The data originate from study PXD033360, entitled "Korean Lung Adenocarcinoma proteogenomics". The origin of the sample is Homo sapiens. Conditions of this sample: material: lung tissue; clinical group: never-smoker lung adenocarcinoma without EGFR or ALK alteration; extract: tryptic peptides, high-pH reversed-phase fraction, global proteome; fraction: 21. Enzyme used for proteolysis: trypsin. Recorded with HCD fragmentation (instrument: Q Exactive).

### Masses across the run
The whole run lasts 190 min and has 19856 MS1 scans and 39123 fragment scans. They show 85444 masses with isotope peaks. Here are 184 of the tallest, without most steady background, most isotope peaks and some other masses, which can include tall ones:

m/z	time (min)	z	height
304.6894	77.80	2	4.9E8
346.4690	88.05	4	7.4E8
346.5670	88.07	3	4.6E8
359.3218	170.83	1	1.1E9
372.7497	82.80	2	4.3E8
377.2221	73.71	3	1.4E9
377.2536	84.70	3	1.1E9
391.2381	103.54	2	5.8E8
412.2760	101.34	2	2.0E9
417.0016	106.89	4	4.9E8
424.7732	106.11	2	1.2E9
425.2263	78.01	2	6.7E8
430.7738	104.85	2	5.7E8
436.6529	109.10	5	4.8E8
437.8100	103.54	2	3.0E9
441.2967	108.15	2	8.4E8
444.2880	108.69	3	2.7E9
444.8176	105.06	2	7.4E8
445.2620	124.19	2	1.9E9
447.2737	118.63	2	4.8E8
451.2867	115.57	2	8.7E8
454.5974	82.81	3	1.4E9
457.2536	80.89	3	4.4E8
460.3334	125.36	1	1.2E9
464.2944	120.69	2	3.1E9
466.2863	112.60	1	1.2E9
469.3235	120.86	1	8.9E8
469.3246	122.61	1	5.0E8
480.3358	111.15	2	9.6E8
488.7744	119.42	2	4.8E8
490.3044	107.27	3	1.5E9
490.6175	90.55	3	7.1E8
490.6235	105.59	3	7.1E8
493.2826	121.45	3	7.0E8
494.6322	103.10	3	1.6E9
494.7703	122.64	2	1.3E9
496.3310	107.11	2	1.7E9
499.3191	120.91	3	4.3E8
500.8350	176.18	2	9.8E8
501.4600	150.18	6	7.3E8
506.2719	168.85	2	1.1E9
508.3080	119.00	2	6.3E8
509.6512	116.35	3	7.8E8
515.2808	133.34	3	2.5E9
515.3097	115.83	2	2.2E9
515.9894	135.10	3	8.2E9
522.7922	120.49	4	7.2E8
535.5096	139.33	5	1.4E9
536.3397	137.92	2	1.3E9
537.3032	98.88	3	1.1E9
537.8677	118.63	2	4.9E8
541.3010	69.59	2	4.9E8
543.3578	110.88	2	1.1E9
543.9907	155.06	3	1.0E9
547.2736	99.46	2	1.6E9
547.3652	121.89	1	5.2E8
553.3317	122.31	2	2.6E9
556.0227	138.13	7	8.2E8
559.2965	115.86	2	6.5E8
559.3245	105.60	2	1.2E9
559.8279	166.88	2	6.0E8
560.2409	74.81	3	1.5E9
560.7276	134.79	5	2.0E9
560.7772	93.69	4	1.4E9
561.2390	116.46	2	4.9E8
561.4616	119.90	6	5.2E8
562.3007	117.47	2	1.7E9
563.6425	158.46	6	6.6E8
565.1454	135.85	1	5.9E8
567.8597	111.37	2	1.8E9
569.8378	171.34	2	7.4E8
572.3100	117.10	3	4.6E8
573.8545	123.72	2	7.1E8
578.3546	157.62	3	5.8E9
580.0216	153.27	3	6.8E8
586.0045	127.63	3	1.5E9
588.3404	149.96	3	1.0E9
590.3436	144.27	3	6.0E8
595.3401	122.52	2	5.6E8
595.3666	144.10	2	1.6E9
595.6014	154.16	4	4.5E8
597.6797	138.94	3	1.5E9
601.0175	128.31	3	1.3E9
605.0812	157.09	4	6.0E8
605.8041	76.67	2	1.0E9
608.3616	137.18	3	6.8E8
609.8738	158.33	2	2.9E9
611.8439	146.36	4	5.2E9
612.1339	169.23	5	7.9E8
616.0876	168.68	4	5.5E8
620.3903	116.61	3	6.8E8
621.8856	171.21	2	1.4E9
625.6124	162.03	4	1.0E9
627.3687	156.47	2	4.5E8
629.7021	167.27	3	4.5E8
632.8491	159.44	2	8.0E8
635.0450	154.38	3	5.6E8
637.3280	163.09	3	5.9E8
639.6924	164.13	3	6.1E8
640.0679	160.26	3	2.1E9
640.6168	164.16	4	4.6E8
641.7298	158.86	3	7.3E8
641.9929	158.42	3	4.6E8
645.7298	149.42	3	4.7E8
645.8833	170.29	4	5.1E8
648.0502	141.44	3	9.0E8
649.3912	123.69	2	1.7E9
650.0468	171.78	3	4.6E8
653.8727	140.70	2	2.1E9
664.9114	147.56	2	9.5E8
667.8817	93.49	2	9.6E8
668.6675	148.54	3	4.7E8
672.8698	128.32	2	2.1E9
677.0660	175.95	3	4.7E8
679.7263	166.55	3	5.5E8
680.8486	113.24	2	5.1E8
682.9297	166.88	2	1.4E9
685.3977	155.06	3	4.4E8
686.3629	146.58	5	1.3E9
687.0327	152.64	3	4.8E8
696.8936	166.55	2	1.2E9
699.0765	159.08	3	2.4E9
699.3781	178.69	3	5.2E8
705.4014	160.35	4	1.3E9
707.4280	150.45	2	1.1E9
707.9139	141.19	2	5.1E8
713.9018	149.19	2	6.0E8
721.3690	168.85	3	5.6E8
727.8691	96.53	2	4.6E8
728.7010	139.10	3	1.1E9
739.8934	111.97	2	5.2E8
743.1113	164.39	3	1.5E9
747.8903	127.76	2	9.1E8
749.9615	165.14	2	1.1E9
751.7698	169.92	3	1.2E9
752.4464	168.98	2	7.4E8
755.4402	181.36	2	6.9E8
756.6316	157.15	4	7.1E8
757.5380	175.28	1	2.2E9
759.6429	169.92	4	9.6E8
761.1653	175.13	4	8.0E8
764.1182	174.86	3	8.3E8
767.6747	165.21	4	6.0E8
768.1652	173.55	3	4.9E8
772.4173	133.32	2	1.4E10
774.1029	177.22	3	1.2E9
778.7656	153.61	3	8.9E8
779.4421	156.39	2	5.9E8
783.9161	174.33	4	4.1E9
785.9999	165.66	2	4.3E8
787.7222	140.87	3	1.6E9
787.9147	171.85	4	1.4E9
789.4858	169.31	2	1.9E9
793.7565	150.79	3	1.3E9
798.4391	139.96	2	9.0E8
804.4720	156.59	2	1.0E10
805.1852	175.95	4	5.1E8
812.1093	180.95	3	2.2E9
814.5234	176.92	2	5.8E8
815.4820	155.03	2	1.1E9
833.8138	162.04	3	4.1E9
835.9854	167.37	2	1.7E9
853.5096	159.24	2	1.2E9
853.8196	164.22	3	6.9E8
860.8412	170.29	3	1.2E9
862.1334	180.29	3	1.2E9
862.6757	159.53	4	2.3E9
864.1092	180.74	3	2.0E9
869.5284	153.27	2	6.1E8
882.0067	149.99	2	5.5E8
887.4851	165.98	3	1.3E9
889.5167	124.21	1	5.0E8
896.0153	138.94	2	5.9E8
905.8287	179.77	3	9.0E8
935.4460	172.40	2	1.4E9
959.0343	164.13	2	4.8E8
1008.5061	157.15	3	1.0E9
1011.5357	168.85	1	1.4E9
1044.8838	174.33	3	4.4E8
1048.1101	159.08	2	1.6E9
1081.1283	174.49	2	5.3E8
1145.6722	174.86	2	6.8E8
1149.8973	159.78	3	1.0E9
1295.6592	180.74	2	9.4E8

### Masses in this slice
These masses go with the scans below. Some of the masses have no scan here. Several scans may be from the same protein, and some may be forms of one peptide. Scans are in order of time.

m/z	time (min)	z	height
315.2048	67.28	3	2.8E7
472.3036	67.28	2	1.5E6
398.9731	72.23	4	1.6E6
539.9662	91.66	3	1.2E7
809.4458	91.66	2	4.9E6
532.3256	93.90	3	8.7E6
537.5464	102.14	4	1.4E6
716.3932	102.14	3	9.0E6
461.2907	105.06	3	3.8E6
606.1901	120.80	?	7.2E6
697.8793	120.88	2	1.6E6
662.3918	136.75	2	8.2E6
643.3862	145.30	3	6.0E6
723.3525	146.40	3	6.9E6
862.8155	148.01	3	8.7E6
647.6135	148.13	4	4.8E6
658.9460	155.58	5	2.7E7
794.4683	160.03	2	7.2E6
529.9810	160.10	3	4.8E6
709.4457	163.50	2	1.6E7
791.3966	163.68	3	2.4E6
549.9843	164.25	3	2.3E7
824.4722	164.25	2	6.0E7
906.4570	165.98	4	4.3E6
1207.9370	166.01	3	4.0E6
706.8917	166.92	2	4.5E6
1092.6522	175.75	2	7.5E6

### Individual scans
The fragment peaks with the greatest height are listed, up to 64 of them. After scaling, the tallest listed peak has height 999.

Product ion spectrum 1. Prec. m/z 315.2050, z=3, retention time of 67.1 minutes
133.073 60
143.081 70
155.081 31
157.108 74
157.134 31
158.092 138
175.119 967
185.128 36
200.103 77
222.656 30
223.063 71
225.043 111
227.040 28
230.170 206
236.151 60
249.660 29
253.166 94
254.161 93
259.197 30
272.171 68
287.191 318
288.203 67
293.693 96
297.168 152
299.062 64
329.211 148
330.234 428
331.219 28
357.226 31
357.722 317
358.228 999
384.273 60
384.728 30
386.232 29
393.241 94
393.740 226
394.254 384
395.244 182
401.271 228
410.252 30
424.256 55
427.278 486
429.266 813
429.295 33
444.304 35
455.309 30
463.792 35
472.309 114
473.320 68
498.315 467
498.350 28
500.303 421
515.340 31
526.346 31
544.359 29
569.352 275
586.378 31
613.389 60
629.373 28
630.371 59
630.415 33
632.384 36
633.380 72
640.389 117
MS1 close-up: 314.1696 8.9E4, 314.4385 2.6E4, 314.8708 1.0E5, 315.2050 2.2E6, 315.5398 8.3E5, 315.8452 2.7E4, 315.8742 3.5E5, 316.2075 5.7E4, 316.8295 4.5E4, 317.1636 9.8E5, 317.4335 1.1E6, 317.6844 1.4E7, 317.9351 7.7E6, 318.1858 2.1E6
Best match: [TMT6plex]-GAAALRR 0.99
From: SRA stem-loop-interacting RNA-binding protein, mitochondrial (SLIRP, Q9GZT3)
Peak annotations:
| m/z | ion |
|---|---|
| 358.228 | b2 |
| 175.119 | y1 |
| 429.266 | b3 |
| 427.278 | y3-NH3 |
| 498.315 | y4-NH3 |
| 330.234 | a2 |
| 500.303 | b4 |
| 287.191 | b1 |
| 569.352 | y5-NH3 |
| 401.271 | a3 |
| 230.170 | tag ion |
| 329.211 | y6^2+ |
| 158.092 | y1-NH3 |
| 640.389 | y6-NH3 |
| 472.309 | a4 |
| 293.693 | y5^2+ |
| 157.108 | y1-H2O |
| 143.081 | internal AA |
| 613.389 | b5 |
| 185.128 | internal AL |
| 444.304 | y3 |
| 586.378 | y5 |
| 515.340 | y4 |
| 157.134 | internal AL-CO |
| 222.656 | y3^2+ |
| 259.197 | a1 |
| 249.660 | y4-NH3^2+ |
| 331.219 | y2 |

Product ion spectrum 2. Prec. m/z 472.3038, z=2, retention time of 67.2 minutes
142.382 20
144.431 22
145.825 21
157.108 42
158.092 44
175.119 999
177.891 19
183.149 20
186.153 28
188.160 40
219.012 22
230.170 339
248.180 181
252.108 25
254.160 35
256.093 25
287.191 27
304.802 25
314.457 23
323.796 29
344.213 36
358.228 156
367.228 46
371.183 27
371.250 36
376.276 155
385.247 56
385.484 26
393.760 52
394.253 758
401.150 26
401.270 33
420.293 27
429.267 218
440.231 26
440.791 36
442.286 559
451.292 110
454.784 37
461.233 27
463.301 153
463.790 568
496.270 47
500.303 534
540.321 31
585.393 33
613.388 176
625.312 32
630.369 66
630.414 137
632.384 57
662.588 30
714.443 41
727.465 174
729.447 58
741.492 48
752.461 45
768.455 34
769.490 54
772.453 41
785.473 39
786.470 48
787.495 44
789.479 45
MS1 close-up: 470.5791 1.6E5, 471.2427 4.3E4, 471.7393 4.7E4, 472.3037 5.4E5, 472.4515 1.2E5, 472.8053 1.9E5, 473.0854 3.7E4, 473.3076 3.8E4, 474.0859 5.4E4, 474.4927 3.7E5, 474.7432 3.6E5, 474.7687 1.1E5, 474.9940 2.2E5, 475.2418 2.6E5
Same neutral mass as scan 1, in a different charge state and at about the same time. Recurring here: that scan's b1, b2, b3, b4, b5 and y1.
Best match: [TMT6plex]-GAAALRR 0.90
From: SRA stem-loop-interacting RNA-binding protein, mitochondrial (SLIRP, Q9GZT3)
Peak annotations:
| m/z | ion |
|---|---|
| 175.119 | y1 |
| 463.790 | precursor-NH3^2+ |
| 500.303 | b4 |
| 230.170 | tag ion |
| 429.267 | b3 |
| 613.388 | b5 |
| 358.228 | b2 |
| 463.301 | precursor-H2O^2+ |
| 385.247 | b6^2+ |
| 769.490 | b6 |
| 741.492 | a6 |
| 752.461 | b6-NH3 |
| 158.092 | y1-NH3 |
| 157.108 | y1-H2O |
| 585.393 | a5 |
| 401.270 | a3 |
| 287.191 | b1 |

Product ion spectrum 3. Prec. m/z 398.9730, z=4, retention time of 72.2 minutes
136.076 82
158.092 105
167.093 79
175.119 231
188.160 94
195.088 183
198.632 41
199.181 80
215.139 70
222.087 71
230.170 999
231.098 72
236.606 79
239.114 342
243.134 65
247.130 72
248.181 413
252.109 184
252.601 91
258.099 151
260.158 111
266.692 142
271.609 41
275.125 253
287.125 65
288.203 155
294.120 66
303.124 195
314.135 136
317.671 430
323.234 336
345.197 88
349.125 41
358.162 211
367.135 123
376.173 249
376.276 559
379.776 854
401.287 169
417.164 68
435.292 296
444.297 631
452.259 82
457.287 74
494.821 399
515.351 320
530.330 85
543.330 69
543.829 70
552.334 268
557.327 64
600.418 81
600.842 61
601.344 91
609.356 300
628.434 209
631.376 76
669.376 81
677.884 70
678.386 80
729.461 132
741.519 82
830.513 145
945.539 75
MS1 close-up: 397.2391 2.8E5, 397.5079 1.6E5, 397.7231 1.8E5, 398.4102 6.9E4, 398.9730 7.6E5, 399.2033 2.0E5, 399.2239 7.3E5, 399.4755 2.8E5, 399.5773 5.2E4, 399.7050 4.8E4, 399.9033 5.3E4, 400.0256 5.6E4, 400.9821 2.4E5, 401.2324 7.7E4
Best match: THHNDTELIRK[TMT6plex] 0.99
From: GMP synthase [glutamine-hydrolyzing] (GMPS, P49915)
Peak annotations:
| m/z | ion |
|---|---|
| 230.170 | tag ion |
| 379.776 | y4^2+ |
| 444.297 | y5^2+ |
| 376.276 | y1 |
| 494.821 | y6^2+ |
| 239.114 | b2 |
| 323.234 | y3^2+ |
| 515.351 | y2-NH3 |
| 609.356 | y8^2+ |
| 435.292 | y5-H2O^2+ |
| 552.334 | y7^2+ |
| 275.125 | internal HH |
| 376.173 | b3 |
| 358.162 | b3-H2O |
| 628.434 | y3-NH3 |
| 303.124 | b5^2+ |
| 252.109 | internal HN |
| 266.692 | y2^2+ |
| 367.135 | internal HND |
| 741.519 | y4-NH3 |
| 452.259 | y9^3+ |
| 669.376 | y9-NH3^2+ |
| 678.386 | y9^2+ isotope |
| 236.606 | b4-H2O^2+ |
| 231.098 | internal TE |
| 247.130 | internal HH-CO |
| 215.139 | internal EL-CO |
| 677.884 | y9^2+ |
| 543.829 | y7-H2O^2+ isotope |
| 543.330 | y7-H2O^2+ |
| 294.120 | b5-H2O^2+ |
| 243.134 | internal EL |
| 600.842 | y8-NH3^2+ |

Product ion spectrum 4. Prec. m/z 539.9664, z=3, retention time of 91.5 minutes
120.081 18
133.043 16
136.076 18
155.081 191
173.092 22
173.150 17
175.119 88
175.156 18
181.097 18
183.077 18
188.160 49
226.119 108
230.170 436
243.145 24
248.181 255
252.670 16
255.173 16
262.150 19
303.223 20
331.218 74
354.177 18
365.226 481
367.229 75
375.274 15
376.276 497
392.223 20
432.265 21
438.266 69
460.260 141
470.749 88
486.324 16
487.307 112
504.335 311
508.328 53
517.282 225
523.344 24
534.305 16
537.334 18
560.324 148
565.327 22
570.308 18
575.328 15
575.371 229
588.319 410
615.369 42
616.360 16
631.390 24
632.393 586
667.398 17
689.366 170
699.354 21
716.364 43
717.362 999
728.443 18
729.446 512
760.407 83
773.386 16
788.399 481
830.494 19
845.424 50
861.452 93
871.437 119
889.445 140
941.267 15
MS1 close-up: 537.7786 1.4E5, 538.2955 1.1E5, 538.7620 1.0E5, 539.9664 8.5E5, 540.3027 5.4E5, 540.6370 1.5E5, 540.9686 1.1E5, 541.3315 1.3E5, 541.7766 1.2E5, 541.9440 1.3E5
Best match: [TMT6plex]-TEGAEATPGAQK[TMT6plex] 0.99
From: Gamma-interferon-inducible protein 16 (IFI16, Q16666)
Peak annotations:
| m/z | ion |
|---|---|
| 717.362 | b5 |
| 632.393 | y4 |
| 729.446 | y5 |
| 376.276 | y1 |
| 365.226 | y5^2+ |
| 788.399 | b6 |
| 230.170 | tag ion |
| 588.319 | b4 |
| 504.335 | y2 |
| 575.371 | y3 |
| 517.282 | b3 |
| 155.081 | internal PG |
| 689.366 | a5 |
| 560.324 | a4 |
| 460.260 | b2 |
| 889.445 | b7 |
| 871.437 | b7-H2O |
| 487.307 | y2-NH3 |
| 226.119 | internal PGA |
| 861.452 | a7 |
| 760.407 | a6 |
| 331.218 | b1 |
| 615.369 | y4-NH3 |
| 173.092 | internal AT |
| 699.354 | b5-H2O |
| 432.265 | a2 |
| 303.223 | a1 |
| 830.494 | y6 |
| 570.308 | b4-H2O |
| 354.177 | internal PGAQ |
| 252.670 | y2^2+ |
| 486.324 | y2-H2O |

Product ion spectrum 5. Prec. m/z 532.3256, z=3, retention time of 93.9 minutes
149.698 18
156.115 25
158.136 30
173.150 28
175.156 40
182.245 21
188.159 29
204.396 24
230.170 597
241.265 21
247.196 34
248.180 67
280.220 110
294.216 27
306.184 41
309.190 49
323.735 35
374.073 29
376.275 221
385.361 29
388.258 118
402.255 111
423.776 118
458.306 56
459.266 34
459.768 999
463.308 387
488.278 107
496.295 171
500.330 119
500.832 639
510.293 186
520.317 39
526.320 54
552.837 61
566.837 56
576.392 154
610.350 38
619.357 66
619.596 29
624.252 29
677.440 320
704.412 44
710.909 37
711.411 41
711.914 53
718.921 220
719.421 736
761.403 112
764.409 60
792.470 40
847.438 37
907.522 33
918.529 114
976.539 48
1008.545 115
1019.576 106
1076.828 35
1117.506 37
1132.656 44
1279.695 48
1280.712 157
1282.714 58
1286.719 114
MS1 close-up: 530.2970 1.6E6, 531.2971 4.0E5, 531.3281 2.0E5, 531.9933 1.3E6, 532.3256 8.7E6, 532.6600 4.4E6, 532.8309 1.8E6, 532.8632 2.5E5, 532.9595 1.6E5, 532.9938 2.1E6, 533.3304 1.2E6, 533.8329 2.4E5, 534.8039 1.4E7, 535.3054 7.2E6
Best match: [TMT6plex]-K[TMT6plex]SEDTISK[TMT6plex] 0.99
From: Gamma-interferon-inducible protein 16 (IFI16, Q16666)
Peak annotations:
| m/z | ion |
|---|---|
| 459.768 | b4^2+ |
| 230.170 | tag ion |
| 463.308 | y2 |
| 677.440 | y4 |
| 376.275 | y1 |
| 510.293 | b5^2+ |
| 576.392 | y3 |
| 1008.545 | y7 |
| 918.529 | b4 |
| 402.255 | b3^2+ |
| 1019.576 | b5 |
| 566.837 | b6^2+ |
| 526.320 | precursor-H2O^3+ |
| 1132.656 | b6 |
| 792.470 | y5 |
| 610.350 | b7^2+ |
| 294.216 | b1^2+ |

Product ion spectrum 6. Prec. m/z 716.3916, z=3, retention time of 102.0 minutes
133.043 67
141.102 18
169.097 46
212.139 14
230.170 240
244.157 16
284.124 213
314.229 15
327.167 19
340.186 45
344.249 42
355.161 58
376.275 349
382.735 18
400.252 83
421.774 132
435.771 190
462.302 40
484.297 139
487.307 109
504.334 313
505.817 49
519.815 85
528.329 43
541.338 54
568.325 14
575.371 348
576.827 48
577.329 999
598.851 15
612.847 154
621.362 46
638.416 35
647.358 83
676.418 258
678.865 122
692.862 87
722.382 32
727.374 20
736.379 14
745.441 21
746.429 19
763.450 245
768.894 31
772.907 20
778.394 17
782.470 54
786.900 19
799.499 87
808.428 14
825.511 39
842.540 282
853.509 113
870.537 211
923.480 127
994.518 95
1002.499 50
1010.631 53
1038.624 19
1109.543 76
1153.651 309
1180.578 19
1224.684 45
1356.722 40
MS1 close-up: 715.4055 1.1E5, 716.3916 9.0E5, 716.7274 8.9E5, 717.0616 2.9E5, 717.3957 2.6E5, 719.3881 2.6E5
Best match: [TMT6plex]-RVGLSGAPADAC[Carbamidomethyl]STAQK[TMT6plex] 0.99
From: N-acylneuraminate cytidylyltransferase (CMAS, Q8NFW8)
Peak annotations:
| m/z | ion |
|---|---|
| 577.329 | b10^2+ |
| 376.275 | y1 |
| 575.371 | y3 |
| 504.334 | y2 |
| 1153.651 | b10 |
| 842.540 | a7 |
| 676.418 | y4 |
| 763.450 | y5 |
| 230.170 | tag ion |
| 284.124 | internal PAD |
| 870.537 | b7 |
| 435.771 | b7^2+ |
| 612.847 | b11^2+ |
| 484.297 | b8^2+ |
| 923.480 | y6 |
| 853.509 | b7-NH3 |
| 487.307 | y2-NH3 |
| 994.518 | y7 |
| 799.499 | b6 |
| 692.862 | b12^2+ |
| 519.815 | b9^2+ |
| 400.252 | b6^2+ |
| 1109.543 | y8 |
| 133.043 | immonium C(cam) |
| 355.161 | internal APAD |
| 782.470 | b6-NH3 |
| 1010.631 | a9 |
| 169.097 | internal AP |
| 1224.684 | b11 |
| 638.416 | b4-NH3 |
| 745.441 | y5-H2O |
| 727.374 | b13-H2O^2+ |
| 746.429 | y5-NH3 |
| 1180.578 | y9 |
| 786.900 | b14^2+ |
| 1038.624 | b9 |
| 141.102 | internal AP-CO |
| 778.394 | b14-NH3^2+ |
| 244.157 | y2-NH3^2+ |
| 736.379 | b13^2+ |
| 568.325 | b10-H2O^2+ |

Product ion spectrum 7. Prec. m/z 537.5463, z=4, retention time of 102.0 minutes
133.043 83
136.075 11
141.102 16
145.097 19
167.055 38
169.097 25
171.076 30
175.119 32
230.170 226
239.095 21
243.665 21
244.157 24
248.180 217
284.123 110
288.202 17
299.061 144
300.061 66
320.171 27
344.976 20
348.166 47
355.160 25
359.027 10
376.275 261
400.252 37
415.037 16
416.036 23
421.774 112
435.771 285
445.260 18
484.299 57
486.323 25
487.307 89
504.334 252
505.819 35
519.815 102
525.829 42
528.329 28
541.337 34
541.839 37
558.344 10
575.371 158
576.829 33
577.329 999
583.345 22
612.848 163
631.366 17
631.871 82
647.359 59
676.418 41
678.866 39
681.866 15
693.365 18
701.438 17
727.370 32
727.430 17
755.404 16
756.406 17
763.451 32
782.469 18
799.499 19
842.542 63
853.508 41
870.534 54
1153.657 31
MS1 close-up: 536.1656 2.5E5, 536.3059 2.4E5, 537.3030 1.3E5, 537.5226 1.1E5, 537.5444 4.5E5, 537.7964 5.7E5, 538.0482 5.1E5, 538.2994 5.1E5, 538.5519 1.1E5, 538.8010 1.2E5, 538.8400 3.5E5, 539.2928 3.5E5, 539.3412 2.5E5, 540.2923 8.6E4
Same neutral mass as scan 6, at another charge and at about the same time. Shared peaks include scan 6's b10, b10^2+, b11^2+, y1, y2, y3, y4 and y5.
Best match: [TMT6plex]-RVGLSGAPADAC[Carbamidomethyl]STAQK[TMT6plex] 0.99
From: N-acylneuraminate cytidylyltransferase (CMAS, Q8NFW8)
Peak annotations:
| m/z | ion |
|---|---|
| 577.329 | b10^2+ |
| 435.771 | b7^2+ |
| 376.275 | y1 |
| 504.334 | y2 |
| 230.170 | tag ion |
| 612.848 | b11^2+ |
| 575.371 | y3 |
| 284.123 | internal PAD |
| 519.815 | b9^2+ |
| 487.307 | y2-NH3 |
| 133.043 | immonium C(cam) |
| 842.542 | a7 |
| 484.299 | b8^2+ |
| 870.534 | b7 |
| 853.508 | b7-NH3 |
| 676.418 | y4 |
| 400.252 | b6^2+ |
| 763.451 | y5 |
| 727.370 | b13-H2O^2+ |
| 1153.657 | b10 |
| 486.323 | y2-H2O |
| 355.160 | internal APAD |
| 169.097 | internal AP |
| 244.157 | y2-NH3^2+ |
| 799.499 | b6 |
| 782.469 | b6-NH3 |
| 141.102 | internal AP-CO |
| 558.344 | y3-NH3 |

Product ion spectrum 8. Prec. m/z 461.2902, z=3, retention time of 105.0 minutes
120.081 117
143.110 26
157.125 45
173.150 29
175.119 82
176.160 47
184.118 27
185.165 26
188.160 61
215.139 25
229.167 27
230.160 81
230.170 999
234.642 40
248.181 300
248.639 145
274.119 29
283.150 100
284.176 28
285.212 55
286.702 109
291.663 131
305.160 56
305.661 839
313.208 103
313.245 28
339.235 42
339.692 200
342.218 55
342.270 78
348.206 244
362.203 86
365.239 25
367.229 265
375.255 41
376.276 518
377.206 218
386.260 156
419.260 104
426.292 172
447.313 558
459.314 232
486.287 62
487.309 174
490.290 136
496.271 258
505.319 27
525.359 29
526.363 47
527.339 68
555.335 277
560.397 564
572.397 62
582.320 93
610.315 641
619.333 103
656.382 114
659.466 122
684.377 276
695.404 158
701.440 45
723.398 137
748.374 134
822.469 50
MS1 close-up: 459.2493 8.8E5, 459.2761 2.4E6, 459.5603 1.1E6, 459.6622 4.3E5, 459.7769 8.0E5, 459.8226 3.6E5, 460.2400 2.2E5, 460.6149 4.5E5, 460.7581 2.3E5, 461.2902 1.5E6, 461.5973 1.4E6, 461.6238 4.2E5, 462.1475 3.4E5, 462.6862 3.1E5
Best match: [TMT6plex]-HENIVIAK[TMT6plex] 0.99
From: Protein disulfide-isomerase (P4HB, P07237)
Peak annotations:
| m/z | ion |
|---|---|
| 230.170 | tag ion |
| 305.661 | b3^2+ |
| 610.315 | b3 |
| 560.397 | y3 |
| 447.313 | y2 |
| 376.276 | y1 |
| 367.229 | b1 |
| 496.271 | b2 |
| 695.404 | a4 |
| 248.639 | b2^2+ |
| 723.398 | b4 |
| 659.466 | y4 |
| 582.320 | a3 |
| 362.203 | b4^2+ |
| 822.469 | b5 |
| 339.235 | a1 |
| 184.118 | b1^2+ |

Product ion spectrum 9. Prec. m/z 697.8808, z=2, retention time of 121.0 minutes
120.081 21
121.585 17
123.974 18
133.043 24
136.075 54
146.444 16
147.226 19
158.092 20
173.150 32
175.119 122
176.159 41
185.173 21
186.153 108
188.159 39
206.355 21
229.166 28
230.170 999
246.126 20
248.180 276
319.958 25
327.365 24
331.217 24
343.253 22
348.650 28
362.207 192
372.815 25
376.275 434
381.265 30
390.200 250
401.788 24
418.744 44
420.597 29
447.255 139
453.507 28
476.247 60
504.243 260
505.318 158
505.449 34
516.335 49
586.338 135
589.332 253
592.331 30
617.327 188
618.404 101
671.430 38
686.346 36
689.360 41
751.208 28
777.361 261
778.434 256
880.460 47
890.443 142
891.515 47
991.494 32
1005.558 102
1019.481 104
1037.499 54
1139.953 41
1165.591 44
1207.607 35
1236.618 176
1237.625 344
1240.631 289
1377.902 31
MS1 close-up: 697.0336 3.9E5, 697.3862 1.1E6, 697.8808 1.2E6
Best match: [TMT6plex]-C[Carbamidomethyl]NIC[Carbamidomethyl]IEK[TMT6plex] 0.99
From: E3 ubiquitin-protein ligase ARIH2 (ARIH2, O95376)
Peak annotations:
| m/z | ion |
|---|---|
| 230.170 | tag ion |
| 376.275 | y1 |
| 777.361 | b4 |
| 504.243 | b2 |
| 778.434 | y4 |
| 589.332 | a3 |
| 390.200 | b1 |
| 362.207 | a1 |
| 617.327 | b3 |
| 505.318 | y2 |
| 890.443 | b5 |
| 1019.481 | b6 |
| 1005.558 | y6 |
| 618.404 | y3 |
| 476.247 | a2 |
| 891.515 | y5 |
| 689.360 | precursor-NH3^2+ |
| 991.494 | a6 |
| 133.043 | immonium C(cam) |

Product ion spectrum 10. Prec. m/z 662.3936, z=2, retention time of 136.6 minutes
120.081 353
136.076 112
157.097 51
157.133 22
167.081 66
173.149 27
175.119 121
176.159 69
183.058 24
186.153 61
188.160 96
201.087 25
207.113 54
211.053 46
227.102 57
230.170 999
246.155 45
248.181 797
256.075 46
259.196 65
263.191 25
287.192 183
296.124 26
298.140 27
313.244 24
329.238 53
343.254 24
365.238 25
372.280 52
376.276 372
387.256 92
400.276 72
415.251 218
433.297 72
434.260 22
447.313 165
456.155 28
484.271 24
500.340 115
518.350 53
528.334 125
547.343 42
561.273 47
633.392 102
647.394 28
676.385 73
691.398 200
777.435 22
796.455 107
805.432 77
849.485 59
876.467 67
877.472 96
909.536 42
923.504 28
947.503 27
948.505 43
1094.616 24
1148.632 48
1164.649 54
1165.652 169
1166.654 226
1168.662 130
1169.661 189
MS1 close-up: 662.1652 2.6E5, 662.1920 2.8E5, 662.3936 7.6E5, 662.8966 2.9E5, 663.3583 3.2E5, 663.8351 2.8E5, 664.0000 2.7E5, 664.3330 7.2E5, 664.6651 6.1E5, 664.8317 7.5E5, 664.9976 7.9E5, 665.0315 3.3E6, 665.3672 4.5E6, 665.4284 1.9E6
Best match: [TMT6plex]-GQIYWAK[TMT6plex] 0.99
From: GPI-anchor transamidase component GPAA1 (GPAA1, O43292)
Peak annotations:
| m/z | ion |
|---|---|
| 230.170 | tag ion |
| 376.276 | y1 |
| 415.251 | b2 |
| 691.398 | b4 |
| 287.192 | b1 |
| 447.313 | y2 |
| 528.334 | b3 |
| 500.340 | a3 |
| 136.076 | immonium Y |
| 796.455 | y4 |
| 633.392 | y3 |
| 877.472 | b5 |
| 387.256 | a2 |
| 259.196 | a1 |
| 849.485 | a5 |
| 948.505 | b6 |
| 909.536 | y5 |
Probable co-eluting peptide: [TMT6plex]-GLFEEAAK[TMT6plex] (2+, m/z 661.89): b2 400.276, y3 518.350, b3 547.343, y4 647.394, b4 676.385, b5 805.432, b6 876.467, y6 923.504, b7 947.503

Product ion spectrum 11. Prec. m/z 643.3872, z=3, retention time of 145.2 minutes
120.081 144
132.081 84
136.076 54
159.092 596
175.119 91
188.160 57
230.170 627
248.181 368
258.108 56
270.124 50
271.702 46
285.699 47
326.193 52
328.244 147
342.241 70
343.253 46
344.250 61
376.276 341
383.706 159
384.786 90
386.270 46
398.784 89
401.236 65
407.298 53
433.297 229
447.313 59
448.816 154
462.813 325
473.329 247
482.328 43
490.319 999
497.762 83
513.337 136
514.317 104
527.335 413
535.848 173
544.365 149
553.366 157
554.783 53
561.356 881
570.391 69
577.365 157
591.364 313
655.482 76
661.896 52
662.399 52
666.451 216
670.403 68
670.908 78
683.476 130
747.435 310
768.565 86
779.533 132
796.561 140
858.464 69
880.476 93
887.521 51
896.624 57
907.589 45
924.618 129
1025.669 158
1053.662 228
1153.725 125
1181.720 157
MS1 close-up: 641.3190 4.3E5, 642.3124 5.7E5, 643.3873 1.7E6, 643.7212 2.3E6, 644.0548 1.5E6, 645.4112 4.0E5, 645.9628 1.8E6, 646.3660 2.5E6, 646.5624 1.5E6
Best match: [TMT6plex]-RLALLQEQWAGGK[TMT6plex] 0.99
From: Steroid receptor RNA activator 1 (SRA1, Q9HD15)
Peak annotations:
| m/z | ion |
|---|---|
| 490.319 | y3 |
| 561.356 | y4 |
| 230.170 | tag ion |
| 159.092 | immonium W |
| 527.335 | b7^2+ |
| 376.276 | y1 |
| 462.813 | b6^2+ |
| 591.364 | b8^2+ |
| 747.435 | y5 |
| 433.297 | y2 |
| 1053.662 | b7 |
| 666.451 | b4-NH3 |
| 1025.669 | a7 |
| 553.366 | b3-NH3 |
| 1181.720 | b8 |
| 796.561 | b5 |
| 779.533 | b5-NH3 |
| 683.476 | b4 |
| 924.618 | b6 |
| 1153.725 | a8 |
| 398.784 | b5^2+ |
| 768.565 | a5 |
| 655.482 | a4 |
| 342.241 | b4^2+ |
| 570.391 | b3 |
| 858.464 | y6-NH3 |
| 896.624 | a6 |
| 258.108 | internal QE |
| 285.699 | b3^2+ |
| 386.270 | b1 |
| 907.589 | b6-NH3 |
| 482.328 | b2-NH3 |

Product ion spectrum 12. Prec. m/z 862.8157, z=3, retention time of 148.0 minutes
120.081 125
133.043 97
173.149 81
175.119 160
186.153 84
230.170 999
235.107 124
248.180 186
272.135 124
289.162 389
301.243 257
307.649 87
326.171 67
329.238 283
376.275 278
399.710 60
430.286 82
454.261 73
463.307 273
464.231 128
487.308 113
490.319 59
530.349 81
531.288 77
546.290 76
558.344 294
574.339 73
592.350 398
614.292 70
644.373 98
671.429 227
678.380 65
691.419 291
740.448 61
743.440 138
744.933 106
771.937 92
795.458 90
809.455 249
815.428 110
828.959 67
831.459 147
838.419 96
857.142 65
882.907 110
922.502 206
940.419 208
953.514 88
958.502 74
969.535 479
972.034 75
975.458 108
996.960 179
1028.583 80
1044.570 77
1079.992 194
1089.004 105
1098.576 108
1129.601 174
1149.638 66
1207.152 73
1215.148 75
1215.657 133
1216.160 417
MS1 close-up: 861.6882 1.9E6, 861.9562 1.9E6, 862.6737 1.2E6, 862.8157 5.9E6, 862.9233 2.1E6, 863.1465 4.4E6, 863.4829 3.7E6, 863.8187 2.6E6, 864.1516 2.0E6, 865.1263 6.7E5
Best match: [TMT6plex]-VTGAIC[Carbamidomethyl]VNSK[TMT6plex]EPEVLLENR 0.99
From: Angiopoietin-related protein 2 (ANGPTL2, Q9UKU9)
Peak annotations:
| m/z | ion |
|---|---|
| 230.170 | tag ion |
| 969.535 | y8 |
| 289.162 | y2 |
| 558.344 | b4 |
| 329.238 | b1 |
| 301.243 | a1 |
| 809.455 | b11^2+ |
| 671.429 | b5 |
| 922.502 | b13^2+ |
| 1129.601 | y18^2+ |
| 175.119 | y1 |
| 831.459 | b6 |
| 743.440 | y6 |
| 272.135 | y2-NH3 |
| 487.308 | b3 |
| 1098.576 | y9 |
| 744.933 | b10^2+ |
| 644.373 | y5 |
| 133.043 | immonium C(cam) |
| 771.937 | y11^2+ |
| 430.286 | b2 |
| 530.349 | a4 |
| 1028.583 | b15^2+ |
| 1044.570 | b8 |
| 531.288 | y4 |
| 972.034 | b14^2+ |
| 958.502 | y14^2+ |
| 574.339 | internal SK[TMT6plex]E |
| 828.959 | y12^2+ |
| 326.171 | internal PEV |
| 1149.638 | b17^2+ |
| 857.142 | precursor-NH3^3+ |

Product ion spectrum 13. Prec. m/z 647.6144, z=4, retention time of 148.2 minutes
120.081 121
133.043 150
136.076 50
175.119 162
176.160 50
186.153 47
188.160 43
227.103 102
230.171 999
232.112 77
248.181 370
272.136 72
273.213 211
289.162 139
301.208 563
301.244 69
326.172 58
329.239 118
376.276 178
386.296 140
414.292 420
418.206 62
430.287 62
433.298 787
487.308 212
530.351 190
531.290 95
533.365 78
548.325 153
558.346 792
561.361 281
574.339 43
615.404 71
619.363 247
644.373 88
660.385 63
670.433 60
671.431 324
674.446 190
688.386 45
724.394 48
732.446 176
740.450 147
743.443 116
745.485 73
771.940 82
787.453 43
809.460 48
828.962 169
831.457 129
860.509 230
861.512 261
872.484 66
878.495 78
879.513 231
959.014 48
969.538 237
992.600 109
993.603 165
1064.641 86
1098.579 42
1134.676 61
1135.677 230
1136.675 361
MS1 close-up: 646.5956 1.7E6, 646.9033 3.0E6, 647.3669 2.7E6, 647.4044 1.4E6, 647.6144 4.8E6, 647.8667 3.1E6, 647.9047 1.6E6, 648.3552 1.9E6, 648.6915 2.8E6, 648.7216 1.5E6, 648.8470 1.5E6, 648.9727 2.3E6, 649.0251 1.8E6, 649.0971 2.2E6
Best match: [TMT6plex]-VTGAIC[Carbamidomethyl]VNSK[TMT6plex]EPEVLLENR at M+1 0.99
From: Angiopoietin-related protein 2 (ANGPTL2, Q9UKU9)
Peak annotations:
| m/z | ion |
|---|---|
| 230.171 | tag ion |
| 558.346 | b4 |
| 671.431 | b5 |
| 969.538 | y8 |
| 487.308 | b3 |
| 530.351 | a4 |
| 828.962 | y12^2+ |
| 175.119 | y1 |
| 133.043 | immonium C(cam) |
| 289.162 | y2 |
| 831.457 | b6 |
| 329.239 | b1 |
| 743.443 | y6 |
| 531.290 | y4 |
| 644.373 | y5 |
| 771.940 | y11^2+ |
| 878.495 | y13^2+ |
| 272.136 | y2-NH3 |
| 301.244 | a1 |
| 872.484 | y7 |
| 418.206 | y3 |
| 430.287 | b2 |
| 326.172 | internal PEV |
| 809.460 | b11^2+ |
| 688.386 | internal NSK[TMT6plex]E |
| 574.339 | internal SK[TMT6plex]E |
| 1098.579 | y9 |

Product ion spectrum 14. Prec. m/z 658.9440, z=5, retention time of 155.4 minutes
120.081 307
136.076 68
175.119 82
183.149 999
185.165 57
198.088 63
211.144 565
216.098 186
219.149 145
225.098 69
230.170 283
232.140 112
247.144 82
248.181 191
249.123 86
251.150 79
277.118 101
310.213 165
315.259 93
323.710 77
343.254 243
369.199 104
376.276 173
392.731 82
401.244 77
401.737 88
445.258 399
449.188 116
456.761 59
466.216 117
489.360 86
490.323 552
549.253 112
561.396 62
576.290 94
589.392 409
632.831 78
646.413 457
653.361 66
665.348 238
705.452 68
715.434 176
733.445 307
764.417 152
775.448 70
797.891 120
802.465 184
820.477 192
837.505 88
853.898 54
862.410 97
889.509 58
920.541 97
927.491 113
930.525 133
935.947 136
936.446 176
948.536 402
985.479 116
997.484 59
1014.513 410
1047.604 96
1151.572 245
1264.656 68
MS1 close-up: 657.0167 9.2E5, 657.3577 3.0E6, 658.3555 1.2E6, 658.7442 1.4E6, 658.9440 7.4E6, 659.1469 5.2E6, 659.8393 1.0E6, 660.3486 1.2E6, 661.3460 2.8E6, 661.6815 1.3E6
Best match: [TMT6plex]-IFVGSSQVPIVFENTDLHSYVVM[Oxidation]NHGR 0.90
From: Nidogen-1 (NID1, P14543)
Peak annotations:
| m/z | ion |
|---|---|
| 490.323 | b2 |
| 646.413 | b4 |
| 1014.513 | y9-CH4SO |
| 589.392 | b3 |
| 948.536 | b7 |
| 733.445 | b5 |
| 120.081 | immonium F |
| 230.170 | tag ion |
| 1151.572 | y10-CH4SO |
| 343.254 | b1 |
| 665.348 | y6-CH4SO |
| 820.477 | b6 |
| 802.465 | b6-H2O |
| 715.434 | b5-H2O |
| 310.213 | internal VPI |
| 764.417 | y7-CH4SO |
| 930.525 | b7-H2O |
| 466.216 | y4-NH3 |
| 232.140 | y2 |
| 369.199 | y3 |
| 920.541 | a7 |
| 1047.604 | b8 |
| 315.259 | a1 |
| 175.119 | y1 |
| 136.076 | immonium Y |
| 1264.656 | y11-CH4SO |
| 705.452 | a5 |
| 561.396 | a3 |

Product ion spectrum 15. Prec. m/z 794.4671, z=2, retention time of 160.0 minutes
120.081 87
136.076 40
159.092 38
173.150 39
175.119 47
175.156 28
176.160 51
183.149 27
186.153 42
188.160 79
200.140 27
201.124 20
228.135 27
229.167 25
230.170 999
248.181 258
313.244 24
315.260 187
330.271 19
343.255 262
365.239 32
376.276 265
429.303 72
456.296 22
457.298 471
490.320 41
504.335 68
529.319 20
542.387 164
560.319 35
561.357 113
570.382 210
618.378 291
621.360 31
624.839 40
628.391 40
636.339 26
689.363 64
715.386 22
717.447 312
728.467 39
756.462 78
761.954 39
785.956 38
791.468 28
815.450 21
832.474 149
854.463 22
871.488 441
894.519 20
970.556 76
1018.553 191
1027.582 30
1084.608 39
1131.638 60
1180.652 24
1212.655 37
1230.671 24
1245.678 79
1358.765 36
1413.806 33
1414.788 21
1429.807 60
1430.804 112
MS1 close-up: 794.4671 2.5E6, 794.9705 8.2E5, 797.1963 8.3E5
Best match: [TMT6plex]-LNIWDVGGQK[TMT6plex] 0.99
From: ADP-ribosylation factor-like protein 2 (ARL2, P36404)
Peak annotations:
| m/z | ion |
|---|---|
| 230.170 | tag ion |
| 457.298 | b2 |
| 871.488 | b5 |
| 717.447 | y5 |
| 618.378 | y4 |
| 376.276 | y1 |
| 343.255 | b1 |
| 570.382 | b3 |
| 1018.553 | y7 |
| 315.260 | a1 |
| 542.387 | a3 |
| 832.474 | y6 |
| 561.357 | y3 |
| 1245.678 | y9 |
| 756.462 | b4 |
| 970.556 | b6 |
| 429.303 | a2 |
| 504.335 | y2 |
| 1131.638 | y8 |
| 728.467 | a4 |
| 1084.608 | b8 |
| 785.956 | precursor-NH3^2+ |
| 159.092 | immonium W |
| 1212.655 | b9 |
| 1027.582 | b7 |
| 228.135 | internal NI |
| 200.140 | internal NI-CO |
| 854.463 | b5-NH3 |
| 815.450 | y6-NH3 |

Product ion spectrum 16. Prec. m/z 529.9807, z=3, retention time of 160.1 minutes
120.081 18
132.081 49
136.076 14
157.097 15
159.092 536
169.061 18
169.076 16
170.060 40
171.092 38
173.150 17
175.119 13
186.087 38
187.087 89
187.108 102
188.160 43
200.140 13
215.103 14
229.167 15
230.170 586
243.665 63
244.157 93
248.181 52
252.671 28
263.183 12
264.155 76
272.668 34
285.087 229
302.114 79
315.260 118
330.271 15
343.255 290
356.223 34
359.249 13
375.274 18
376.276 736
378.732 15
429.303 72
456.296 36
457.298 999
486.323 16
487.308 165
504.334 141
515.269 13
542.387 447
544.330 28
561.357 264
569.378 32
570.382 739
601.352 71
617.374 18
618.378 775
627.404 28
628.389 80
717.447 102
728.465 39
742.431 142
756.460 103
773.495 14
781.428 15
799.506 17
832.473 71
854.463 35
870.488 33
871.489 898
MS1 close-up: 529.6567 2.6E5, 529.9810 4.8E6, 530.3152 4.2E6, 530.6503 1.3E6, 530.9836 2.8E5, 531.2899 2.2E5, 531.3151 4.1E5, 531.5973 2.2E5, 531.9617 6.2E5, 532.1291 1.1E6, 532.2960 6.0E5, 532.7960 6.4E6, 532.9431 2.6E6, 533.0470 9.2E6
Same neutral mass as scan 15, at another charge and at about the same time. Recurring here: that scan's b4, b5, y1, y2, y3, y4, y5 and y6.
Best match: [TMT6plex]-LNIWDVGGQK[TMT6plex] 0.99
From: ADP-ribosylation factor-like protein 2 (ARL2, P36404)
Peak annotations:
| m/z | ion |
|---|---|
| 457.298 | b2 |
| 871.489 | b5 |
| 618.378 | y4 |
| 570.382 | b3 |
| 376.276 | y1 |
| 230.170 | tag ion |
| 159.092 | immonium W |
| 542.387 | a3 |
| 343.255 | b1 |
| 561.357 | y3 |
| 487.308 | y2-NH3 |
| 504.334 | y2 |
| 315.260 | a1 |
| 756.460 | b4 |
| 187.108 | internal DV-CO |
| 717.447 | y5 |
| 244.157 | y2-NH3^2+ |
| 302.114 | internal WD |
| 429.303 | a2 |
| 832.473 | y6 |
| 601.352 | y4-NH3 |
| 728.465 | a4 |
| 186.087 | internal GQ |
| 854.463 | b5-NH3 |
| 272.668 | y3-NH3^2+ |
| 544.330 | y3-NH3 |
| 252.671 | y2^2+ |
| 486.323 | y2-H2O |
| 157.097 | internal VG |
| 215.103 | internal DV |
| 359.249 | y1-NH3 |

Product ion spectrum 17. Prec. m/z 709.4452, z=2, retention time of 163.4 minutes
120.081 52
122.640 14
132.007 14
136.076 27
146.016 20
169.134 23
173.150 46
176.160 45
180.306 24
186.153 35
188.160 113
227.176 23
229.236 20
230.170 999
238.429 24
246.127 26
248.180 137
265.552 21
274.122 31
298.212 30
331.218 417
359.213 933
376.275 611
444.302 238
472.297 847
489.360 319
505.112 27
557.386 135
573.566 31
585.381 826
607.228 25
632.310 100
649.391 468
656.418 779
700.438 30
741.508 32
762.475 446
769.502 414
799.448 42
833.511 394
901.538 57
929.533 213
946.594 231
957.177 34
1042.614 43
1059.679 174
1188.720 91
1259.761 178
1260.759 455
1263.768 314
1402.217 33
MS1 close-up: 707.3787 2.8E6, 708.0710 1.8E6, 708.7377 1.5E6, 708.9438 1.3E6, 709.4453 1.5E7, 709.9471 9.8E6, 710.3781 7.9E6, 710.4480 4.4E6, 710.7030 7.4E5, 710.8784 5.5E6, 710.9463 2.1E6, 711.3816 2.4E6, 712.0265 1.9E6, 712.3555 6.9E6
Best match: [TMT6plex]-ELLALC[Carbamidomethyl]LK[TMT6plex] 0.99
From: 60S ribosomal export protein NMD3 (NMD3, Q96D46)
Peak annotations:
| m/z | ion |
|---|---|
| 230.170 | tag ion |
| 359.213 | b1 |
| 472.297 | b2 |
| 585.381 | b3 |
| 656.418 | b4 |
| 376.275 | y1 |
| 649.391 | y3 |
| 762.475 | y4 |
| 331.218 | a1 |
| 769.502 | b5 |
| 833.511 | y5 |
| 489.360 | y2 |
| 444.302 | a2 |
| 946.594 | y6 |
| 929.533 | b6 |
| 1059.679 | y7 |
| 557.386 | a3 |
| 901.538 | a6 |
| 1042.614 | b7 |
| 741.508 | a5 |
| 274.122 | internal LC[Carbamidomethyl] |
| 700.438 | precursor-H2O^2+ |
| 298.212 | internal LLA |
| 246.127 | internal LC[Carbamidomethyl]-CO |
| 227.176 | internal LL |

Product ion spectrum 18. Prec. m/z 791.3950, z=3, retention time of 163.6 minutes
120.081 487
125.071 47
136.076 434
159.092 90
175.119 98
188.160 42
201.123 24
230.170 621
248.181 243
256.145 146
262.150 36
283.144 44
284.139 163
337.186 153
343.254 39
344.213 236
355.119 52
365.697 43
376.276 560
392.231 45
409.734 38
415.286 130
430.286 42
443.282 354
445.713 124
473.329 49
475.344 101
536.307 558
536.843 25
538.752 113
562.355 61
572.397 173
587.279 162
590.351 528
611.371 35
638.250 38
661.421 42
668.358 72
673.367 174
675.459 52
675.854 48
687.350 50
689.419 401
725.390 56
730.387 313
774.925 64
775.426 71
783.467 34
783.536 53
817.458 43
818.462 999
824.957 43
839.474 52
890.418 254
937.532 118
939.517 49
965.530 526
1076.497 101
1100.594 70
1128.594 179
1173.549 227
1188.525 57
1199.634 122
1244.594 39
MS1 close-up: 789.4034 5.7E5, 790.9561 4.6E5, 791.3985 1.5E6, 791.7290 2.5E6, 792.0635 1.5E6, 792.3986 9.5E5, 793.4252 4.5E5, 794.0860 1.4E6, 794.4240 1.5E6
Best match: [TMT6plex]-NVFVEFYAPWC[Carbamidomethyl]GHC[Carbamidomethyl]K[TMT6plex] 0.99
From: Protein disulfide-isomerase (P4HB, P07237)
Peak annotations:
| m/z | ion |
|---|---|
| 818.462 | b5 |
| 230.170 | tag ion |
| 376.276 | y1 |
| 536.307 | y2 |
| 590.351 | b3 |
| 965.530 | b6 |
| 120.081 | immonium F |
| 136.076 | immonium Y |
| 689.419 | b4 |
| 443.282 | b2 |
| 730.387 | y4 |
| 890.418 | y5 |
| 344.213 | b1 |
| 1173.549 | y7 |
| 1128.594 | b7 |
| 673.367 | y3 |
| 284.139 | internal PW |
| 587.279 | y7^2+ |
| 337.186 | y3^2+ |
| 256.145 | internal PW-CO |
| 415.286 | a2 |
| 445.713 | y5^2+ |
| 1199.634 | b8 |
| 937.532 | a6 |
| 538.752 | y6^2+ |
| 1076.497 | y6 |
| 159.092 | immonium W |
| 1100.594 | a7 |
| 562.355 | a3 |
| 355.119 | internal C[Carbamidomethyl]GH |
| 365.697 | y4^2+ |
| 661.421 | a4 |
| 1244.594 | y8 |
| 638.250 | internal PWC[Carbamidomethyl]GH |

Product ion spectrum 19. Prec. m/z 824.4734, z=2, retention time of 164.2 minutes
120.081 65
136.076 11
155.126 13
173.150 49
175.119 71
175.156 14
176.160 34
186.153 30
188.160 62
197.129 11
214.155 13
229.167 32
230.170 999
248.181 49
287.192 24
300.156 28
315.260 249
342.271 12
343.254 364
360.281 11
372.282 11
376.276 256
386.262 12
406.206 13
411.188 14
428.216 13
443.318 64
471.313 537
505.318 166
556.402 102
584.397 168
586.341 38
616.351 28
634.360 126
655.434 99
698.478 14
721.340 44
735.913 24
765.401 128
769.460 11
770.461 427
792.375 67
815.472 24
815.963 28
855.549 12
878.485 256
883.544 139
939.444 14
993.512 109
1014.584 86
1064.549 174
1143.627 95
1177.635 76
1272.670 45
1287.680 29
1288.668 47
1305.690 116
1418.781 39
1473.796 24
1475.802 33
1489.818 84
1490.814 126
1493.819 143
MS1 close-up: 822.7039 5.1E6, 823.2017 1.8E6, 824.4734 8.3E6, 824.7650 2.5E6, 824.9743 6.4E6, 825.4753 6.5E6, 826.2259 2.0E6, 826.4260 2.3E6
Best match: [TMT6plex]-IQIADLMEEK[TMT6plex] 0.99
From: Gamma-interferon-inducible protein 16 (IFI16, Q16666) (or a close relative)
Peak annotations:
| m/z | ion |
|---|---|
| 230.170 | tag ion |
| 471.313 | b2 |
| 770.461 | b5 |
| 343.254 | b1 |
| 376.276 | y1 |
| 878.485 | y5 |
| 315.260 | a1 |
| 1064.549 | y7 |
| 584.397 | b3 |
| 505.318 | y2 |
| 883.544 | b6 |
| 765.401 | y4 |
| 634.360 | y3 |
| 1305.690 | y9 |
| 993.512 | y6 |
| 556.402 | a3 |
| 655.434 | b4 |
| 1143.627 | b8 |
| 1014.584 | b7 |
| 1177.635 | y8 |
| 443.318 | a2 |
| 1288.668 | y9-NH3 |
| 1272.670 | b9 |
| 1287.680 | y9-H2O |
| 815.963 | precursor-NH3^2+ |
| 300.156 | internal IAD |
| 616.351 | y3-H2O |
| 815.472 | precursor-H2O^2+ |
| 428.216 | internal QIAD |
| 855.549 | a6 |

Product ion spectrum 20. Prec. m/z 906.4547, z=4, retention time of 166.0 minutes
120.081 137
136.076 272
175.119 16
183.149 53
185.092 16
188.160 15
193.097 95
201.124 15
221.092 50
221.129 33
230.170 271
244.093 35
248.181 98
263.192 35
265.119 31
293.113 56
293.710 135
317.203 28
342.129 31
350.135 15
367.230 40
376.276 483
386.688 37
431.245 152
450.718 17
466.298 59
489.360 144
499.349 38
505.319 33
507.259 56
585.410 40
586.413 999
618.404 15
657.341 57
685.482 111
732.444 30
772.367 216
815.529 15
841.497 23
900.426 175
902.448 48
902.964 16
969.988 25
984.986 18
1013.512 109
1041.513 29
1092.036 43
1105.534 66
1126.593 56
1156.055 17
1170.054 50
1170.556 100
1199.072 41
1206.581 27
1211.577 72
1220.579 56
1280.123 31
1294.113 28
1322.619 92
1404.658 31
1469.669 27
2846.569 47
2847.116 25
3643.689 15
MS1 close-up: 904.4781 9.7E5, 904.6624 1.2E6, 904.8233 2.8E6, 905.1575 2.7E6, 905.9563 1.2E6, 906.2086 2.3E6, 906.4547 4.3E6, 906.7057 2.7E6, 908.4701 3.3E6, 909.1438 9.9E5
Best match: [TMT6plex]-SNPEDQILYQTERYNEETFGYEVPIK[TMT6plex] at M+2 0.90
From: Malectin (MLEC, Q14165)
Peak annotations:
| m/z | ion |
|---|---|
| 586.413 | y3 |
| 376.276 | y1 |
| 136.076 | immonium Y |
| 230.170 | tag ion |
| 772.367 | b5 |
| 900.426 | b6 |
| 431.245 | b2 |
| 489.360 | y2 |
| 120.081 | immonium F |
| 293.710 | y3^2+ |
| 685.482 | y4 |
| 1013.512 | b7 |
| 1170.556 | b17^2+ isotope |
| 193.097 | internal GY-CO |
| 1322.619 | b20^2+ |
| 1211.577 | b18-H2O^2+ |
| 1105.534 | b16^2+ |
| 657.341 | b4 |
| 1220.579 | b18^2+ |
| 1126.593 | b8 |
| 293.113 | internal YE |
| 1170.054 | b17^2+ |
| 221.092 | internal GY |
| 244.093 | internal DQ |
| 342.129 | internal PED |
| 265.119 | internal YE-CO |
| 317.203 | b1 |
| 1294.113 | b19^2+ |
| 350.135 | internal GYE |

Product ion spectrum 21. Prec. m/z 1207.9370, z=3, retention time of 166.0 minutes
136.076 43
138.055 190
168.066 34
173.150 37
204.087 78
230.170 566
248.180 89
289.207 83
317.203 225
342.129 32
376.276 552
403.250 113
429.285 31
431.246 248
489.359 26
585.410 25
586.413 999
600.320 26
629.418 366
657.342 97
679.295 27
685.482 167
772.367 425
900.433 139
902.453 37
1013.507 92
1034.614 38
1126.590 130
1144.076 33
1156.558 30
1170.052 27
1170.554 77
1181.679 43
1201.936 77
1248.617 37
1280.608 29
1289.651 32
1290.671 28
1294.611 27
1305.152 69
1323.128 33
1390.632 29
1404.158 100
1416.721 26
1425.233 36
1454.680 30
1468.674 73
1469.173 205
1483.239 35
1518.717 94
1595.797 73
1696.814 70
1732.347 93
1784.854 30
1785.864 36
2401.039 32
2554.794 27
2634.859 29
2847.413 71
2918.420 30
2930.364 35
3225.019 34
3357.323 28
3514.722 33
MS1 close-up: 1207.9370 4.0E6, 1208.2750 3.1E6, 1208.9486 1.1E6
Best match: [TMT6plex]-SNPEDQILYQTERYN[Deamidated]EETFGYEVPIK[TMT6plex] 0.85; else [TMT6plex]-SNPEDQILYQ[Deamidated]TERYNEETFGYEVPIK[TMT6plex] 0.05
Too few site-determining ions to place the modification firmly.
From: Malectin (MLEC, Q14165)
Peak annotations, assuming the first:
| m/z | ion |
|---|---|
| 586.413 | y3 |
| 230.170 | tag ion |
| 376.276 | y1 |
| 772.367 | b5 |
| 431.246 | b2 |
| 317.203 | b1 |
| 1469.173 | b22^2+ |
| 685.482 | y4 |
| 900.433 | b6 |
| 1126.590 | b8 |
| 403.250 | a2 |
| 657.342 | b4 |
| 1518.717 | b23^2+ |
| 1013.507 | b7 |
| 289.207 | a1 |
| 1201.936 | precursor-H2O^3+ |
| 1170.554 | b17^2+ |
| 1305.152 | y19^2+ |
| 136.076 | immonium Y |
| 1181.679 | y8 |
| 1034.614 | y7 |
| 902.453 | b13^2+ |
| 1248.617 | y18^2+ |
| 1483.239 | y22^2+ |
| 1323.128 | b20^2+ |
| 342.129 | internal PED |
| 1289.651 | b9 |
| 1294.611 | b19^2+ |
| 1416.721 | y21-H2O^2+ |
| 489.359 | y2 |

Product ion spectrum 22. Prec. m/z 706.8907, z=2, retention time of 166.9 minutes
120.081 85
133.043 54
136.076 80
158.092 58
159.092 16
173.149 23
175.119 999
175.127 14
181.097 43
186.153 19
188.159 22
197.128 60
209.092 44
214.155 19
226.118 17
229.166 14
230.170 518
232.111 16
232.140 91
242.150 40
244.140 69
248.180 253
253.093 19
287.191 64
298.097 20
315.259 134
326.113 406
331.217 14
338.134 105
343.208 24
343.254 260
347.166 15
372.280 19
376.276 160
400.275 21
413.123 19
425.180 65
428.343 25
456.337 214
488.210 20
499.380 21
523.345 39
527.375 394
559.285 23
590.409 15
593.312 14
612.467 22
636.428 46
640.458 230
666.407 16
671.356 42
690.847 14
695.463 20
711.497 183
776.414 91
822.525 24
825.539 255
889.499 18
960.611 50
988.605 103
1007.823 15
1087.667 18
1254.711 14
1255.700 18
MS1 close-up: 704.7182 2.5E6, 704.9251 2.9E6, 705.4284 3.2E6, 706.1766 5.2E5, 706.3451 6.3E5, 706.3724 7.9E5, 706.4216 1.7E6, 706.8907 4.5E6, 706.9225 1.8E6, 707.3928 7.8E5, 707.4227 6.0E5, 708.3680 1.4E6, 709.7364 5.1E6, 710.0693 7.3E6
Best match: [TMT6plex]-IIAIANYVC[Trioxidation]R 0.90
From: Gamma-interferon-inducible protein 16 (IFI16, Q16666)
Peak annotations:
| m/z | ion |
|---|---|
| 175.119 | y1 |
| 230.170 | tag ion |
| 326.113 | y2 |
| 527.375 | b3 |
| 343.254 | b1 |
| 825.539 | b6 |
| 640.458 | b4 |
| 456.337 | b2 |
| 711.497 | b5 |
| 315.259 | a1 |
| 988.605 | b7 |
| 136.076 | immonium Y |
| 425.180 | y3 |
| 158.092 | y1-NH3 |
| 960.611 | a7 |
| 428.343 | a2 |
| 612.467 | a4 |
| 499.380 | a3 |
| 1087.667 | b8 |

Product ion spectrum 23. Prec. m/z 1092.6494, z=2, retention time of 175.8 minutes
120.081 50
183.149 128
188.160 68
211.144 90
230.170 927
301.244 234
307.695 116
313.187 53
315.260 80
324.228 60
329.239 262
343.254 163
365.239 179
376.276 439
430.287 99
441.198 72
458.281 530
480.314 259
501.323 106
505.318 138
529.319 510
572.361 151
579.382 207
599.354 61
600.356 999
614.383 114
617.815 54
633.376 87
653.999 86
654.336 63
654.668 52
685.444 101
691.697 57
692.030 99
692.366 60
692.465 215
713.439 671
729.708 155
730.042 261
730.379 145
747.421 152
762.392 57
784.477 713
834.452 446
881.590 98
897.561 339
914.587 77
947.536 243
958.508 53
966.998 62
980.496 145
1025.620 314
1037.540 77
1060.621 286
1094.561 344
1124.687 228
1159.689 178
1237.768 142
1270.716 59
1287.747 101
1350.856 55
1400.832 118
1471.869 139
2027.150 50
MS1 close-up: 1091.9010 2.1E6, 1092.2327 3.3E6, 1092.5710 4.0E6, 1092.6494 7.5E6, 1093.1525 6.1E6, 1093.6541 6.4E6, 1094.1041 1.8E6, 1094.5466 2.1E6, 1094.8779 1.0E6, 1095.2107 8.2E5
Best match: [TMT6plex]-VEAAIALQVLISNQEK[TMT6plex] 0.99
From: Importin-7 (IPO7, O95373)
Peak annotations:
| m/z | ion |
|---|---|
| 600.356 | b4 |
| 230.170 | tag ion |
| 784.477 | b6 |
| 713.439 | b5 |
| 458.281 | b2 |
| 529.319 | b3 |
| 834.452 | y5 |
| 376.276 | y1 |
| 897.561 | b7 |
| 1025.620 | b8 |
| 1060.621 | y7 |
| 329.239 | b1 |
| 947.536 | y6 |
| 301.244 | a1 |
| 1124.687 | b9 |
| 1159.689 | y8 |
| 747.421 | y4 |
| 572.361 | a4 |
| 1237.768 | b10 |
| 1471.869 | y11 |
| 505.318 | y2 |
| 1400.832 | y10 |
| 501.323 | a3 |
| 1287.747 | y9 |
| 685.444 | a5 |
| 430.287 | a2 |
| 633.376 | y3 |
| 1270.716 | y9-NH3 |
| 1350.856 | b11 |
| 313.187 | internal ALQ |

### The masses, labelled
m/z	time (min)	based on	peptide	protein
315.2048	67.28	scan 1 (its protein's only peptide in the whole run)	[TMT6plex]-GAAALRR	SLIRP (rests on one peptide)
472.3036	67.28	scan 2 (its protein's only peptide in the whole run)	[TMT6plex]-GAAALRR	SLIRP (rests on one peptide)
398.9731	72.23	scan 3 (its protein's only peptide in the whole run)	THHNDTELIRK[TMT6plex]	GMPS (rests on one peptide)
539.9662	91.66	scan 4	[TMT6plex]-TEGAEATPGAQK[TMT6plex]	IFI16
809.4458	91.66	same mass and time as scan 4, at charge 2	[TMT6plex]-TEGAEATPGAQK[TMT6plex]	IFI16
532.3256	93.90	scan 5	[TMT6plex]-K[TMT6plex]SEDTISK[TMT6plex]	IFI16
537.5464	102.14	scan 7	[TMT6plex]-RVGLSGAPADAC[Carbamidomethyl]STAQK[TMT6plex]	CMAS
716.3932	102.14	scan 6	[TMT6plex]-RVGLSGAPADAC[Carbamidomethyl]STAQK[TMT6plex]	CMAS
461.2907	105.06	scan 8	[TMT6plex]-HENIVIAK[TMT6plex]	P4HB
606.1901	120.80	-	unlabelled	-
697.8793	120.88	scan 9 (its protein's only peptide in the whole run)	[TMT6plex]-C[Carbamidomethyl]NIC[Carbamidomethyl]IEK[TMT6plex]	ARIH2 (rests on one peptide)
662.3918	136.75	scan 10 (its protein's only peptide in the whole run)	[TMT6plex]-GQIYWAK[TMT6plex]	GPAA1 (rests on one peptide)
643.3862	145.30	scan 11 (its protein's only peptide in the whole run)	[TMT6plex]-RLALLQEQWAGGK[TMT6plex]	SRA1 (rests on one peptide)
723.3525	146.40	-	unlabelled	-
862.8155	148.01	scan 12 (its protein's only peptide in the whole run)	[TMT6plex]-VTGAIC[Carbamidomethyl]VNSK[TMT6plex]EPEVLLENR	ANGPTL2 (rests on one peptide)
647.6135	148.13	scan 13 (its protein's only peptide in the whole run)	[TMT6plex]-VTGAIC[Carbamidomethyl]VNSK[TMT6plex]EPEVLLENR at M+1	ANGPTL2 (rests on one peptide)
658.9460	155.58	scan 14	[TMT6plex]-IFVGSSQVPIVFENTDLHSYVVM[Oxidation]NHGR	NID1
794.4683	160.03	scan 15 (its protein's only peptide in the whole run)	[TMT6plex]-LNIWDVGGQK[TMT6plex]	ARL2 (rests on one peptide)
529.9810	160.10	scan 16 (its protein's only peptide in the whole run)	[TMT6plex]-LNIWDVGGQK[TMT6plex]	ARL2 (rests on one peptide)
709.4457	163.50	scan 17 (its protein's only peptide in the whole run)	[TMT6plex]-ELLALC[Carbamidomethyl]LK[TMT6plex]	NMD3 (rests on one peptide)
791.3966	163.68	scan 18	[TMT6plex]-NVFVEFYAPWC[Carbamidomethyl]GHC[Carbamidomethyl]K[TMT6plex]	P4HB
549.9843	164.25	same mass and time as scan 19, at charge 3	[TMT6plex]-IQIADLMEEK[TMT6plex]	IFI16 (or a close relative)
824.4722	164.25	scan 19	[TMT6plex]-IQIADLMEEK[TMT6plex]	IFI16 (or a close relative)
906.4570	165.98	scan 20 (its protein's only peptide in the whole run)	[TMT6plex]-SNPEDQILYQTERYNEETFGYEVPIK[TMT6plex] at M+2	MLEC (rests on one peptide)
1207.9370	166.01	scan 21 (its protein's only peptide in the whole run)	[TMT6plex]-SNPEDQILYQTERYN[Deamidated]EETFGYEVPIK[TMT6plex] (site uncertain)	MLEC (rests on one peptide)
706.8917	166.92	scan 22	[TMT6plex]-IIAIANYVC[Trioxidation]R	IFI16
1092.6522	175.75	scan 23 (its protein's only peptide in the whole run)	[TMT6plex]-VEAAIALQVLISNQEK[TMT6plex]	IPO7 (rests on one peptide)

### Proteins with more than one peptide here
- Scans 4, 5, 19 and 22: 4 peptides of Gamma-interferon-inducible protein 16 (IFI16, Q16666). These scans cover residues 46-55, 117-128, 444-451 and 629-638 of its 785 residues. 1 of the peptides could also come from a close relative.
- Scans 8 and 18: 2 peptides of Protein disulfide-isomerase (P4HB, P07237). These scans cover residues 387-401 and 417-424 of its 508 residues.